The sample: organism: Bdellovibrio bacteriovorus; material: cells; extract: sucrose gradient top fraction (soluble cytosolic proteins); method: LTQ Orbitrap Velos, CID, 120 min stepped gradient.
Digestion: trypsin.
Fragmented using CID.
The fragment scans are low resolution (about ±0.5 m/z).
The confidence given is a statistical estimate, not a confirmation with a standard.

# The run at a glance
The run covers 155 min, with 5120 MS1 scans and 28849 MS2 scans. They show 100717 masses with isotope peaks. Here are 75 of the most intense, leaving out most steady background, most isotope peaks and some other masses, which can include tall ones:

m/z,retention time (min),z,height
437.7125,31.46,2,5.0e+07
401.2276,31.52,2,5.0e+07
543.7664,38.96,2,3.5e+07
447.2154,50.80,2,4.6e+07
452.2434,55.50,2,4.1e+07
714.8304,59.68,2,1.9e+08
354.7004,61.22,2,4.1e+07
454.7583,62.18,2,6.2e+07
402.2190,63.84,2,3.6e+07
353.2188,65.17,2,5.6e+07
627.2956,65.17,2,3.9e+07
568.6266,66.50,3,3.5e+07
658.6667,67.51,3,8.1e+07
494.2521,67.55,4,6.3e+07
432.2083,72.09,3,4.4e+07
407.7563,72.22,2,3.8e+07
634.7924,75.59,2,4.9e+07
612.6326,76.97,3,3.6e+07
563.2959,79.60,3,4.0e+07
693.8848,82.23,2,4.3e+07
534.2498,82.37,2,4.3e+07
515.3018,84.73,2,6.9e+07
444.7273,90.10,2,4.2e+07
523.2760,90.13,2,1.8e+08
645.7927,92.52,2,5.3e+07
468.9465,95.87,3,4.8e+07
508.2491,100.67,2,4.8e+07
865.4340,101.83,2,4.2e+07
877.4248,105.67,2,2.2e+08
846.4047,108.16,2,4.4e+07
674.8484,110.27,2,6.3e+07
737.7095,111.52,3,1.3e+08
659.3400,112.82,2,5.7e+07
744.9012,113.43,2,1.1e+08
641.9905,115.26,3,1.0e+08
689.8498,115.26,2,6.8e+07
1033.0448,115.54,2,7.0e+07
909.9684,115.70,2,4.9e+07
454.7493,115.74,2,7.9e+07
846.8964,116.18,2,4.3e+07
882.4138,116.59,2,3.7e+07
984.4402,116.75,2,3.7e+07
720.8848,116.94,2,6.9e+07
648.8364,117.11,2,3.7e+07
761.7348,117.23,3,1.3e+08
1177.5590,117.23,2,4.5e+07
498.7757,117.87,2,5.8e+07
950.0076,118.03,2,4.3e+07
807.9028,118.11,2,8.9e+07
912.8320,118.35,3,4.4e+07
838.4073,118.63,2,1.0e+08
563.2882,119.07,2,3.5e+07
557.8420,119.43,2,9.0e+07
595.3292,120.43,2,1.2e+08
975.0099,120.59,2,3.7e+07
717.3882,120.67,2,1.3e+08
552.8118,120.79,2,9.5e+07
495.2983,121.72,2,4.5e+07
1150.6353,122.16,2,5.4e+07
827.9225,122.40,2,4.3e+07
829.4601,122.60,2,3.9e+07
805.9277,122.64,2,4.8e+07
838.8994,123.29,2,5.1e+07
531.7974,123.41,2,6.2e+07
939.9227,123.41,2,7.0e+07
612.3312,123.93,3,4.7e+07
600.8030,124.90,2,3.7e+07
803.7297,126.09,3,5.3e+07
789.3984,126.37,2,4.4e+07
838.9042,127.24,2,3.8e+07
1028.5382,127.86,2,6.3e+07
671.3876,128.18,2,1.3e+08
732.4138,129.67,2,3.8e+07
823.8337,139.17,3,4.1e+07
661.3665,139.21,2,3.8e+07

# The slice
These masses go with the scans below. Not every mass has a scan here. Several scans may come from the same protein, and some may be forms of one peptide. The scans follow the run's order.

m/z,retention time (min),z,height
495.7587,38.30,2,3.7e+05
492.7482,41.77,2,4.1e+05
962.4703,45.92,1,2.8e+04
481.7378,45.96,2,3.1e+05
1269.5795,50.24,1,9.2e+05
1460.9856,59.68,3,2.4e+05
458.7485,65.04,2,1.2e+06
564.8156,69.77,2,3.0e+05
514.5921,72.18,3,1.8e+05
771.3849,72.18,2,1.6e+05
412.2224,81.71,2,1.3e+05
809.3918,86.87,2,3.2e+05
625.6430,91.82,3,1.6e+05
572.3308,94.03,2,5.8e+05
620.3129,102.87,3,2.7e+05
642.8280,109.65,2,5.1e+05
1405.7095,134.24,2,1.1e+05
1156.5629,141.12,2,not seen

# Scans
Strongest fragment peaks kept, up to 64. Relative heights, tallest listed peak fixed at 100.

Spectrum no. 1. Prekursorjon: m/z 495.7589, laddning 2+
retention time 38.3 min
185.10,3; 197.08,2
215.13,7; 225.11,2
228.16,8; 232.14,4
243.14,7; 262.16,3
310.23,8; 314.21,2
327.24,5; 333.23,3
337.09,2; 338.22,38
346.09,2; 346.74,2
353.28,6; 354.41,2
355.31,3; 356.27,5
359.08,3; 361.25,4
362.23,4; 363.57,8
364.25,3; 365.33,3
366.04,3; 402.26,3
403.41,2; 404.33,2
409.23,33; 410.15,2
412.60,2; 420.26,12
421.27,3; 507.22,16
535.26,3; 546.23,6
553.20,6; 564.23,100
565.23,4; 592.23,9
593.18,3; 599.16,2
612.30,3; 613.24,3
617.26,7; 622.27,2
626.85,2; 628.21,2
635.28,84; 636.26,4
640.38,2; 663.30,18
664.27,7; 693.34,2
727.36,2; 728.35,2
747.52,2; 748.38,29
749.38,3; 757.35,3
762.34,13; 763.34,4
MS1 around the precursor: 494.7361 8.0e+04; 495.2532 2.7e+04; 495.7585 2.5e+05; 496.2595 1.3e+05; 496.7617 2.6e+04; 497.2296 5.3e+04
Leading candidate: EIIAGSSADK
Estimated probability: 99%
Protein: Uncharacterized protein (Bd1948, Q6MLQ9)
Fragment assignments: y6 (564.23); y7 (635.28); b3-H2O (338.22); b4-H2O (409.23); y8 (748.38); y5 (507.22); y4 (420.26); a2 (215.13); y7-H2O (617.26); b2 (243.14); b6-H2O (553.20); y6-H2O (546.23); b3 (356.27); y6 M+1 (565.23); y7 M+1 (636.26); y2 (262.16); y4 M+1 (421.27); y3 (333.23); y8 M+1 (749.38); b2-H2O (225.11); b7-H2O (640.38); b4-H2O M+1 (410.15)

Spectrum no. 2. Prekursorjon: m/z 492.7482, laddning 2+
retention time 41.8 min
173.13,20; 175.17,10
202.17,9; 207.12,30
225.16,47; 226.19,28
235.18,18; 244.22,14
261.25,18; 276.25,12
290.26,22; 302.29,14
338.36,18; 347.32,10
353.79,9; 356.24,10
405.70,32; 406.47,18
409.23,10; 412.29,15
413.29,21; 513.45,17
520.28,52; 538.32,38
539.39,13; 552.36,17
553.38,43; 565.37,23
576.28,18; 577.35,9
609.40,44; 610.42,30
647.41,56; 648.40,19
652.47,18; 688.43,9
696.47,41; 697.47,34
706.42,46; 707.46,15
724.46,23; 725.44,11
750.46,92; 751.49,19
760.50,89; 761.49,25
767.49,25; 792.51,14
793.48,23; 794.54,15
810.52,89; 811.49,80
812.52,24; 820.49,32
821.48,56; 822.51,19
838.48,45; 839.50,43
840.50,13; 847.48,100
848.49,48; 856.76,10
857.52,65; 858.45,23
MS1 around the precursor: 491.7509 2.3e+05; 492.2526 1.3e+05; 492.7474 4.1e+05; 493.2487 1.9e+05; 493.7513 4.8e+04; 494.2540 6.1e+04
Leading candidate: HSIAEWNK
Estimated probability: 99%
Protein: beta-lactamase (Bd3212, Q6MIE8)
Fragment assignments: y7 (847.48); y6 (760.50); y5 (647.41); b5-H2O (520.28); y7 M+1 (848.49); b2 (225.16); b6-H2O (706.42); b7 (838.48); b5 (538.32); b2-H2O (207.12); y6 M+1 (761.49); b6 (724.46); y5 M+1 (648.40); y4 (576.28); y2 (261.25); b3 (338.36); b6-H2O M+1 (707.46); y2-NH3 (244.22); b5 M+1 (539.39); b6 M+1 (725.44); b4 (409.23)

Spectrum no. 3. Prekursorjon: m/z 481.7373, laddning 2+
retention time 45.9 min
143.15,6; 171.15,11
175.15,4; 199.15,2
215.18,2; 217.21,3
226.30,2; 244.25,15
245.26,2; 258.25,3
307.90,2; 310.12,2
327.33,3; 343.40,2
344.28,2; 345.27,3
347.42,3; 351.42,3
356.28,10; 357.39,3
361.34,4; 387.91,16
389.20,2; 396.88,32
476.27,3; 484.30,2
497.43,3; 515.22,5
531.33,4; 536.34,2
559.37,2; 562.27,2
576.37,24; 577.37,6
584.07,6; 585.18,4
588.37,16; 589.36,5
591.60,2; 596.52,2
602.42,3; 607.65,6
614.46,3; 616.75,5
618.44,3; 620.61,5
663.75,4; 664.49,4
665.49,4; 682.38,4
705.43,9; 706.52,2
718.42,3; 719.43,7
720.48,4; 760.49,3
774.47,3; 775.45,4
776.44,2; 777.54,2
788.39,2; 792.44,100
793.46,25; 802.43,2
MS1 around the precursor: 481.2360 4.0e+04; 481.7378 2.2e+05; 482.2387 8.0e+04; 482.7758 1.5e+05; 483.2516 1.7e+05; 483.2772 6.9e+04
Leading candidate: AVSEQSWR
Estimated probability: 99%
Protein: Thiamine ABC transporter (thiB, Q6MQ87)
Fragment assignments: y6 (792.44); y6++ (396.88); y6 M+1 (793.46); y4 (576.37); y6-H2O++ (387.91); b2 (171.15); y5 (705.43); y4 M+1 (577.37); a2 (143.15); b5 (515.22); y6-NH3 (775.45); y2 (361.34); y1 (175.15); b6 (602.42); y6-H2O (774.47); b3 (258.25); y5 M+1 (706.52); b7 (788.39); y6-NH3 M+1 (776.44)

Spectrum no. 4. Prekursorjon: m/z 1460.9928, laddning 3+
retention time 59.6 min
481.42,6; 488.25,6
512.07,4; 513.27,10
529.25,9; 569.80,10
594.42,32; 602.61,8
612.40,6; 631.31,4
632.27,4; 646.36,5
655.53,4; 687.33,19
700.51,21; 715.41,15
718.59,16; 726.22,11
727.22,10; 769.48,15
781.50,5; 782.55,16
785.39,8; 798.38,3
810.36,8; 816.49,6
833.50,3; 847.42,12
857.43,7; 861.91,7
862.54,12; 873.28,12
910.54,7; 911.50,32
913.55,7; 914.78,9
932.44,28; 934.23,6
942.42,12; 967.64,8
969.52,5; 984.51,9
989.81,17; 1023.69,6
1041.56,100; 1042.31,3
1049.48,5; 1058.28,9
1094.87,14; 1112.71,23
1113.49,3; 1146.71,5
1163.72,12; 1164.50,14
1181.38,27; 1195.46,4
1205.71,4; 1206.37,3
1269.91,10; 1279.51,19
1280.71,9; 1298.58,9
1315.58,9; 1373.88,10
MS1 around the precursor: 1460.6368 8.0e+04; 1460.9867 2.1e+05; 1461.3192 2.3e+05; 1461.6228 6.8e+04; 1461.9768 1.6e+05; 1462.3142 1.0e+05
Leading candidate: none found

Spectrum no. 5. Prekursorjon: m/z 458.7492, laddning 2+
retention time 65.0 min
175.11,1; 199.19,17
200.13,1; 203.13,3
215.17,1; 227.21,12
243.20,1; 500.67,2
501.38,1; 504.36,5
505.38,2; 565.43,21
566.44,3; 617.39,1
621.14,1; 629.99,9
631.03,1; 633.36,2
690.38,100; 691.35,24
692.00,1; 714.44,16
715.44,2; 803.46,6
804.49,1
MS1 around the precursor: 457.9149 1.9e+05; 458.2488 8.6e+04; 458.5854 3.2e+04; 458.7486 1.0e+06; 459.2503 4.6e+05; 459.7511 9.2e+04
Leading candidate: IIGEGWNK
Estimated probability: 99%
Protein: Cytidine/deoxycytidylate deaminase family protein (Bd0085, Q6MRJ4)
Fragment assignments: y6 (690.38); y6 M+1 (691.35); a2 (199.19); b2 (227.21); y7 (803.46); y4 (504.36); y7 M+1 (804.49)

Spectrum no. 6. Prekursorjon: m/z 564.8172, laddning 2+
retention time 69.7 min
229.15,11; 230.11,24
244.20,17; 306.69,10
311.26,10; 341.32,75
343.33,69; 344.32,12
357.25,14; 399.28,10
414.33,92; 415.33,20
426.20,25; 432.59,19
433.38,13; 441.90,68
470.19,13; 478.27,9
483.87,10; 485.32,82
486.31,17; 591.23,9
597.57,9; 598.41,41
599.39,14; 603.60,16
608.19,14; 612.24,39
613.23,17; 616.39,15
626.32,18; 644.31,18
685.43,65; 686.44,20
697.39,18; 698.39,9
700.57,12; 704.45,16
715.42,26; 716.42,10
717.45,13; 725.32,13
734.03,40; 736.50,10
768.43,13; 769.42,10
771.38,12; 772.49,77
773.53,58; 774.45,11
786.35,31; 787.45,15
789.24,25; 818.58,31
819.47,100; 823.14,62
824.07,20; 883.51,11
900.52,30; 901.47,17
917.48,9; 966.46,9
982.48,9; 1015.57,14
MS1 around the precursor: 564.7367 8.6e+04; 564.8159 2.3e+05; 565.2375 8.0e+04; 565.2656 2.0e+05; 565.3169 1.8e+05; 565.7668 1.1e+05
Leading candidate: LDQSSLAAPVK
Estimated probability: 99%
Protein: Uncharacterized protein (Bd1948, Q6MLQ9)
Fragment assignments: y4 (414.33); y5 (485.32); y8 (772.49); y3 or y7++ (343.33); y7 (685.43); y6 (598.41); b8 (786.35); y9 (900.52); b7 (715.42); b4-H2O (426.20); y7 M+1 (686.44); y4 M+1 (415.33); b7-H2O (697.39); b6 (644.31); b6-H2O (626.32); y9 M+1 (901.47); y5 M+1 (486.31); b8 M+1 (787.45); a6 (616.39); y10 (1015.57); y6 M+1 (599.39); b3 (357.25); b8-H2O (768.43); b9 (883.51); b2 (229.15); b7 M+1 (716.42); b10 (982.48)

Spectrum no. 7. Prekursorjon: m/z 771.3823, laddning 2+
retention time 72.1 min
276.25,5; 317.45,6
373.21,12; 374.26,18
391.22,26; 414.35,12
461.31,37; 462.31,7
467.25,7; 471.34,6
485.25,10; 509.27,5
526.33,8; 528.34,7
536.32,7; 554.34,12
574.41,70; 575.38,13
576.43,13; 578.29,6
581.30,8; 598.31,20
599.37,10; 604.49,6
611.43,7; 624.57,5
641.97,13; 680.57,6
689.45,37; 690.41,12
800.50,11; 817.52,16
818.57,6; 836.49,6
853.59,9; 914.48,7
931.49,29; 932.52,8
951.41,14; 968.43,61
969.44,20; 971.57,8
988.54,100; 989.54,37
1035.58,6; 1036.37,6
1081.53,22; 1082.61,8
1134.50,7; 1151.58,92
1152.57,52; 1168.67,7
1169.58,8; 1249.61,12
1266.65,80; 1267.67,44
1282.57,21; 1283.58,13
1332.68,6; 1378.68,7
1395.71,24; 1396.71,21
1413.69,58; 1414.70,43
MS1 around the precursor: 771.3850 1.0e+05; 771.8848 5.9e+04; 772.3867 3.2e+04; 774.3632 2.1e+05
Leading candidate: KFDYGNQDISGGIK
Estimated probability: 99%
Protein: beta-lactamase (Bd3212, Q6MIE8)
Fragment assignments: y10 (988.54); y11 (1151.58); y12 (1266.65); y6 (574.41); b8 (968.43); y13 (1413.69); y11 M+1 (1152.57); y12 M+1 (1267.67); y13 M+1 (1414.70); y5 (461.31); y7 (689.45); y10 M+1 (989.54); y9 (931.49); b3 (391.22); b13 (1395.71); b9 (1081.53); b12 (1282.57); b8 M+1 (969.44); y4 (374.26); y8 (817.52); b8-NH3 (951.41); y6 M+1 (575.38); b12 M+1 (1283.58); b12++ (641.97); b4 (554.34); b3-H2O (373.21); y7 M+1 (690.41); y12-NH3 (1249.61); y8-NH3 (800.50); y10-NH3 (971.57); a4 (526.33); y9 M+1 (932.52); b9 M+1 (1082.61); b10 (1168.67); y5 M+1 (462.31); y11-NH3 (1134.50); b5 (611.43); b13-NH3 (1378.68); y9-NH3 (914.48); b4-H2O (536.32); y8 M+1 (818.57); b7-NH3 (836.49); b2 (276.25)

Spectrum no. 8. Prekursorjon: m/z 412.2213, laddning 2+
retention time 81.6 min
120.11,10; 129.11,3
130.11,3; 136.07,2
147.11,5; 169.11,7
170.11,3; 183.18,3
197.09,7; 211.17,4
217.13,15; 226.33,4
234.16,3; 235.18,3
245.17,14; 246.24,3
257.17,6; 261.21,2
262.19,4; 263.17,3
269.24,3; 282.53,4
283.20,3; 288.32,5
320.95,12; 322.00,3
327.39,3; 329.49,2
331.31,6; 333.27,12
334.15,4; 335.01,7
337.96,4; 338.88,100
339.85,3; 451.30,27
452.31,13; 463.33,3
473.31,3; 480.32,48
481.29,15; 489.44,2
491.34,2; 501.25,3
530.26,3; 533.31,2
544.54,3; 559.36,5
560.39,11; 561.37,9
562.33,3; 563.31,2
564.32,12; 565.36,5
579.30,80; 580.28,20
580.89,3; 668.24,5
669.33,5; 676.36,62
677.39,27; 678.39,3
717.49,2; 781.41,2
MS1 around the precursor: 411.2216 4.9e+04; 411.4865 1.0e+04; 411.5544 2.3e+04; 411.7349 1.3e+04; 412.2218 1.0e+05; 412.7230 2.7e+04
Leading candidate: FPVFGEK
Estimated probability: 98%
Protein: Uncharacterized protein (Bd1948, Q6MLQ9)
Fragment assignments: y6++ (338.88); y5 (579.30); y6 (676.36); y4 (480.32); b6 (677.39); y5 M+1 (580.28); y4 M+1 (481.29); a2 (217.13); b2 (245.17); y3 (333.27); y1 (147.11); b5-H2O (530.26); b6 M+1 (678.39); y1-H2O (129.11); b4-H2O (473.31); b4 (491.34)

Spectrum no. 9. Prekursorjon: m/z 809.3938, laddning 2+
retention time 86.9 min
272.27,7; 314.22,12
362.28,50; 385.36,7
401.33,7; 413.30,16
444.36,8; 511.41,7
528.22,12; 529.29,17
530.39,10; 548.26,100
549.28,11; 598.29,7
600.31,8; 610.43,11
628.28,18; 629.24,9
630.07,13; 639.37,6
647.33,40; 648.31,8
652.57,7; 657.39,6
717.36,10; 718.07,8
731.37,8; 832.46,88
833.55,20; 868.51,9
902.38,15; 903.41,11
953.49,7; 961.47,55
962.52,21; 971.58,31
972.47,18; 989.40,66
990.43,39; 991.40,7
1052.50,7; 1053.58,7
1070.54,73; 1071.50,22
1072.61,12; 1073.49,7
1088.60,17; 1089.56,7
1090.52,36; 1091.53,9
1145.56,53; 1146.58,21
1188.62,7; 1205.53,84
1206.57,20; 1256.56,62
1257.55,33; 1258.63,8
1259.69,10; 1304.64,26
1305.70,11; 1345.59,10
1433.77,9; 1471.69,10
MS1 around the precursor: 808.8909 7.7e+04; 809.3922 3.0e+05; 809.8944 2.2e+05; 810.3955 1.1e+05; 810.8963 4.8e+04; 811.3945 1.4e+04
Leading candidate: IAEVDEEGQVWSQK
Estimated probability: 99%
Protein: Fe2OG dioxygenase domain-containing protein (Bd2023, Q6MLI6)
Fragment assignments: y4 (548.26); y7 (832.46); y10 (1205.53); b10 (1070.54); b11 (1256.56); y8 (961.47); y3 (362.28); y5 (647.33); y9 (1090.52); b11 M+1 (1257.55); b9 (971.58); y11 (1304.64); b10 M+1 (1071.50); y8 M+1 (962.52); y7 M+1 (833.55); y10 M+1 (1206.57); b9 M+1 (972.47); b4 (413.30); b5 (528.22); b3 (314.22); y11 M+1 (1305.70); y4 M+1 (549.28); y12++ (717.36); b13 (1471.69); y9 M+1 (1091.53); y12 (1433.77); y5 M+1 (648.31); b10-NH3 (1053.58); y10-NH3 (1188.62); b9-H2O (953.49); a4 (385.36); b10-H2O (1052.50); b6 (657.39); b6-H2O (639.37)

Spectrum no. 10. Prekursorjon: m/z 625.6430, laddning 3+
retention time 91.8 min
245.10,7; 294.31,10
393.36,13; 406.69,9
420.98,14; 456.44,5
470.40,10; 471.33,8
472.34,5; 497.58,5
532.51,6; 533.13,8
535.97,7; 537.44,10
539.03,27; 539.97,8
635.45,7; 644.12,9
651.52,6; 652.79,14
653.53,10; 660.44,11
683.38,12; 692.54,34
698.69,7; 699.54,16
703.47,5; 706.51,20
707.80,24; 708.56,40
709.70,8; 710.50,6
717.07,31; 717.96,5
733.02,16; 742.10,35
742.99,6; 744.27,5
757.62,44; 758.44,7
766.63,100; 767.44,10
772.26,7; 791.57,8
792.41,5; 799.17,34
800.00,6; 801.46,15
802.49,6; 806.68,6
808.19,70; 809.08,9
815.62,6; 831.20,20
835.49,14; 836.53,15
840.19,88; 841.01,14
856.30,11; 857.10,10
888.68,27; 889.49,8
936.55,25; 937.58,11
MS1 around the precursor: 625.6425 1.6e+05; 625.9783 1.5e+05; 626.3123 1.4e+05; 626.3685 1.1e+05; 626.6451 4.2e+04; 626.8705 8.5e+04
Leading candidate: VPM(+15.99)VQC(+57.02)AHTEALEVFK
Estimated probability: 99%
Protein: Cytidine/deoxycytidylate deaminase family protein (Bd0085, Q6MRJ4)
Fragment assignments: y13++ (766.63); y14++ (840.19); y13-H2O++ (757.62); b13++ (742.10); y12++ (717.07); y15++ (888.68); y8 (936.55); y6 (706.51); b13-H2O++ (733.02); y11++ (652.79); y7 (835.49); y3 (393.36); y8 M+1 (937.58); b8++ (470.40); y9++ (537.44); y2 (294.31); b14++ (791.57); y5 (635.45)

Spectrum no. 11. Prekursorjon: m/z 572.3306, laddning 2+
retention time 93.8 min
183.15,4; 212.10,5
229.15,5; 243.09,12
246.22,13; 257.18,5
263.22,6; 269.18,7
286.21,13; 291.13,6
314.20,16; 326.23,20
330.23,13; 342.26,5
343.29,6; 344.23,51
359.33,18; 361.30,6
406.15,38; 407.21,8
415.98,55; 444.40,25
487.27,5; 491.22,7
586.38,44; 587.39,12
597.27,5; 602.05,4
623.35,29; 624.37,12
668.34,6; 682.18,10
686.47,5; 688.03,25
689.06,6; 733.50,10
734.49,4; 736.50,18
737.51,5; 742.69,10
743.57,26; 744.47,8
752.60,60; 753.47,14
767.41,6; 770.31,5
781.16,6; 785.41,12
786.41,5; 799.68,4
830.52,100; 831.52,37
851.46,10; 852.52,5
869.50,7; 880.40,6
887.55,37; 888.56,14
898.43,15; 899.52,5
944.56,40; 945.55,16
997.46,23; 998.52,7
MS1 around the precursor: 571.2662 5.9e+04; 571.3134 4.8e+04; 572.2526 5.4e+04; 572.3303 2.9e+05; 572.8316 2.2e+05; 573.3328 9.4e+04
Leading candidate: AGAGGPFGAVIVK
Estimated probability: 99%
Protein: Cytidine/deoxycytidylate deaminase family protein (Bd0085, Q6MRJ4)
Fragment assignments: y8 (830.52); y8++ (415.98); y6 (586.38); y10 (944.56); y8 M+1 (831.52); y9 (887.55); y9++ (444.40); b12 (997.46); y3 (359.33); y10 M+1 (945.55); b5 (314.20); b11 (898.43); y9 M+1 (888.56); a5 (286.21); y2 (246.22); b10 (785.41); y6 M+1 (587.39); y7 (733.50); y9-H2O (869.50); b11-H2O (880.40); b9-H2O (668.34); b10-H2O (767.41); b8-H2O (597.27); b4 (257.18); b11 M+1 (899.52); b9 (686.47); y3-NH3 (342.26); b10 M+1 (786.41); y7 M+1 (734.49)

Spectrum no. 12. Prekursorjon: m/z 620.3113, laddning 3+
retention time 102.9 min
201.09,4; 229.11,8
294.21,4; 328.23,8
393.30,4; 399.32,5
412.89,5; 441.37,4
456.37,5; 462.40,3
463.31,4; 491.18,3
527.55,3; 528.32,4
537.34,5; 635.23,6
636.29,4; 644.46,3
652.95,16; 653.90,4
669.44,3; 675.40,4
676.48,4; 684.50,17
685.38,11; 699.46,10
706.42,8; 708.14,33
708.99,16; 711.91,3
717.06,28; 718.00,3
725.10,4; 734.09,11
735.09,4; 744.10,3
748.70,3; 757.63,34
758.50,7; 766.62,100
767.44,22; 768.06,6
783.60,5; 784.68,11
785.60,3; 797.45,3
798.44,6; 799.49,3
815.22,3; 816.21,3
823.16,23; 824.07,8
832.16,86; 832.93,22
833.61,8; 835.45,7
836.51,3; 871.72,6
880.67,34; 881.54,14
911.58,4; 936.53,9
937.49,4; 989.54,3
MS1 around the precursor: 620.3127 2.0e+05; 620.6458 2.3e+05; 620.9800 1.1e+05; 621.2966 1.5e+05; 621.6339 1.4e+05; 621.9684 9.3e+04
Against scan 10, this peptide measures about 16.00 Da lighter. Shared peaks include scan 10's y2, y3, y6, y7, y8, y11++, y12++ and y13++. Moved by the same mass, divided by the ion's charge: scan 10's b8++ to 462.40, b13++ to 734.09, b14++ to 783.60, y14++ to 832.16, y15++ to 880.67.
Leading candidate: VPMVQC(+57.02)AHTEALEVFK
Estimated probability: 99%
Protein: Cytidine/deoxycytidylate deaminase family protein (Bd0085, Q6MRJ4)
Fragment assignments: y13++ (766.62); y14++ (832.16); y13-H2O++ (757.63); y15++ (880.67); y12-H2O++ (708.14); y12++ (717.06); y14-H2O++ (823.16); y11++ (652.95); b13++ (734.09); y8 (936.53); b3 (328.23); y6 (706.42); y7 (835.45); b14++ (783.60); y2 (294.21); y8 M+1 (937.49); y3 (393.30); b12++ (669.44); b8++ (462.40); y7 M+1 (836.51)

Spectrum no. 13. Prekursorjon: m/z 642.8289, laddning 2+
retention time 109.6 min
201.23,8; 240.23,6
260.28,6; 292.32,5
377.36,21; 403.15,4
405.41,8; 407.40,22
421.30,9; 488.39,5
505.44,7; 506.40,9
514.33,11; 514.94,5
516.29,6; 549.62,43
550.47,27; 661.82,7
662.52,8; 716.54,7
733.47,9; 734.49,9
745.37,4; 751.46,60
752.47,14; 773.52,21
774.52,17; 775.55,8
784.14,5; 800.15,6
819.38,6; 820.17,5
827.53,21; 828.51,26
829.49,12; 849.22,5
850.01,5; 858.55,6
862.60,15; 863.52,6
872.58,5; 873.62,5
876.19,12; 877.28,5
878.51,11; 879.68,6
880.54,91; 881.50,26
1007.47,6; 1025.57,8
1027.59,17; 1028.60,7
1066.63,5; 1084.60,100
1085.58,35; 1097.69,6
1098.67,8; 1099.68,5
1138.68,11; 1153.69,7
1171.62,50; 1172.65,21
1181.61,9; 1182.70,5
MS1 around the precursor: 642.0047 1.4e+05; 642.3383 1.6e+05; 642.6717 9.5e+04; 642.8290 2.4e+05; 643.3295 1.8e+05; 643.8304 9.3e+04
Leading candidate: ISGFEQTDFLK
Estimated probability: 99%
Protein: beta-lactamase (Bd3212, Q6MIE8)
Fragment assignments: y9 (1084.60); y7 (880.54); y6 (751.46); y10 (1171.62); y9 M+1 (1085.58); y7 M+1 (881.50); y3 (407.40); a4 (377.36); y10 M+1 (1172.65); y8 (1027.59); y7-H2O (862.60); y6 M+1 (752.47); y8++ (514.33); b10 (1138.68); b8 (878.51); y6-NH3 (734.49); y6-H2O (733.47); b9 (1025.57); b4 (405.41); b6 (662.52); b2 (201.23); y8 M+1 (1028.60); y10-H2O (1153.69); b5-H2O (516.29); b9-H2O (1007.47); y2 (260.28); b3-H2O (240.23); b8 M+1 (879.68); y9-H2O (1066.63); b7-H2O (745.37)

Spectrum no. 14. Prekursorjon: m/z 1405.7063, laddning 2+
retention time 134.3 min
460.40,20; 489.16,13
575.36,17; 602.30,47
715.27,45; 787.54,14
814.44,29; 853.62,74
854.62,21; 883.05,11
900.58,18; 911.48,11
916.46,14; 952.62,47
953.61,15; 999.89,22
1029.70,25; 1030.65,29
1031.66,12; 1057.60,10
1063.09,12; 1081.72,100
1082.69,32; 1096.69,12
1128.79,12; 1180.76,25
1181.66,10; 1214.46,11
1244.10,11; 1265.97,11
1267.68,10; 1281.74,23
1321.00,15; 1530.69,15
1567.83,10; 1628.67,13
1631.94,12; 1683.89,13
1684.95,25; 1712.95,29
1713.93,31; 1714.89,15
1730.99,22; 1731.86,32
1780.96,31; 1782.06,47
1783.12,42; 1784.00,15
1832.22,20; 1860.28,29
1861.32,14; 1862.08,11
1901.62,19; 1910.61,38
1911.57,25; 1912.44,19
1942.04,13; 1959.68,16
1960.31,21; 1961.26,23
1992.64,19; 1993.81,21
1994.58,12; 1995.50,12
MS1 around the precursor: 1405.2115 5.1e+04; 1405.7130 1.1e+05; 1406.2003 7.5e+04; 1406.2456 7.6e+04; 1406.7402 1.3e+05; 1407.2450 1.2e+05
Leading candidate: no reliable match

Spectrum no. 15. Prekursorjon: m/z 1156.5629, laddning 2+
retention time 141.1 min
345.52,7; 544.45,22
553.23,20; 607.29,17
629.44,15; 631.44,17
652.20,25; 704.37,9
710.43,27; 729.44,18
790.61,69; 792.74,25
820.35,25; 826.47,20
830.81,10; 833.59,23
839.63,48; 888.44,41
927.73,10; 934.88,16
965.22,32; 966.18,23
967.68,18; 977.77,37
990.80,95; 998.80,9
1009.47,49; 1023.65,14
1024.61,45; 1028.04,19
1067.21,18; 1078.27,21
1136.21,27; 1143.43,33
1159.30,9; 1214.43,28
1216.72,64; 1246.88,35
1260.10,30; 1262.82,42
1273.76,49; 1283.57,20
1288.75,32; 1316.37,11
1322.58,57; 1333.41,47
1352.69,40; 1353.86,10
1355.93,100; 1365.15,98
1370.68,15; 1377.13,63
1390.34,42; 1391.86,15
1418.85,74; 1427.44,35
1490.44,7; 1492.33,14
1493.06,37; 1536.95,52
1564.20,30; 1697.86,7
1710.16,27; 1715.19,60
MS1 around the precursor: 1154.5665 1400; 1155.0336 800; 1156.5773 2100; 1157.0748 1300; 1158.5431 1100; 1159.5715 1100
Leading candidate: unassigned

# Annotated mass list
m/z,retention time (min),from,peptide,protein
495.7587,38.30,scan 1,EIIAGSSADK,Uncharacterized protein (Q6MLQ9)
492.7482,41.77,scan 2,HSIAEWNK,beta-lactamase (Q6MIE8)
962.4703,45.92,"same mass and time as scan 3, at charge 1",AVSEQSWR,thiB
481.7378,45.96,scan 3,AVSEQSWR,thiB
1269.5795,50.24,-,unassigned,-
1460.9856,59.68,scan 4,unassigned,-
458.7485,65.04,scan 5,IIGEGWNK,Cytidine/deoxycytidylate deaminase family protein (Q6MRJ4)
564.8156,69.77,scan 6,LDQSSLAAPVK,Uncharacterized protein (Q6MLQ9)
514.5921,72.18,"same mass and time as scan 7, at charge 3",KFDYGNQDISGGIK,beta-lactamase (Q6MIE8)
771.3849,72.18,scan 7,KFDYGNQDISGGIK,beta-lactamase (Q6MIE8)
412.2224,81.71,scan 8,FPVFGEK,Uncharacterized protein (Q6MLQ9)
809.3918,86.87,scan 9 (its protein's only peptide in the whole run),IAEVDEEGQVWSQK,Fe2OG dioxygenase domain-containing protein (Q6MLI6) (rests on one peptide)
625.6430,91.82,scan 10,VPM(+15.99)VQC(+57.02)AHTEALEVFK,Cytidine/deoxycytidylate deaminase family protein (Q6MRJ4)
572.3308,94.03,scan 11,AGAGGPFGAVIVK,Cytidine/deoxycytidylate deaminase family protein (Q6MRJ4)
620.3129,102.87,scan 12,VPMVQC(+57.02)AHTEALEVFK,Cytidine/deoxycytidylate deaminase family protein (Q6MRJ4)
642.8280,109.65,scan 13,ISGFEQTDFLK,beta-lactamase (Q6MIE8)
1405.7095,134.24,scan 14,unassigned,-
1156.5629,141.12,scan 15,unassigned,-

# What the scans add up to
- Scans 1, 6 and 8: 3 peptides of Uncharacterized protein (Bd1948, Q6MLQ9). These scans cover residues 100-120 and 366-372 of its 434 residues.
- Scans 2, 7 and 13: 3 peptides of beta-lactamase (Bd3212, Q6MIE8). These scans cover residues 111-118, 152-165 and 185-195 of its 294 residues.
- Scans 5, 10, 11 and 12: 3 peptides of Cytidine/deoxycytidylate deaminase family protein (Bd0085, Q6MRJ4). These scans cover residues 19-31, 35-42 and 129-144 of its 155 residues.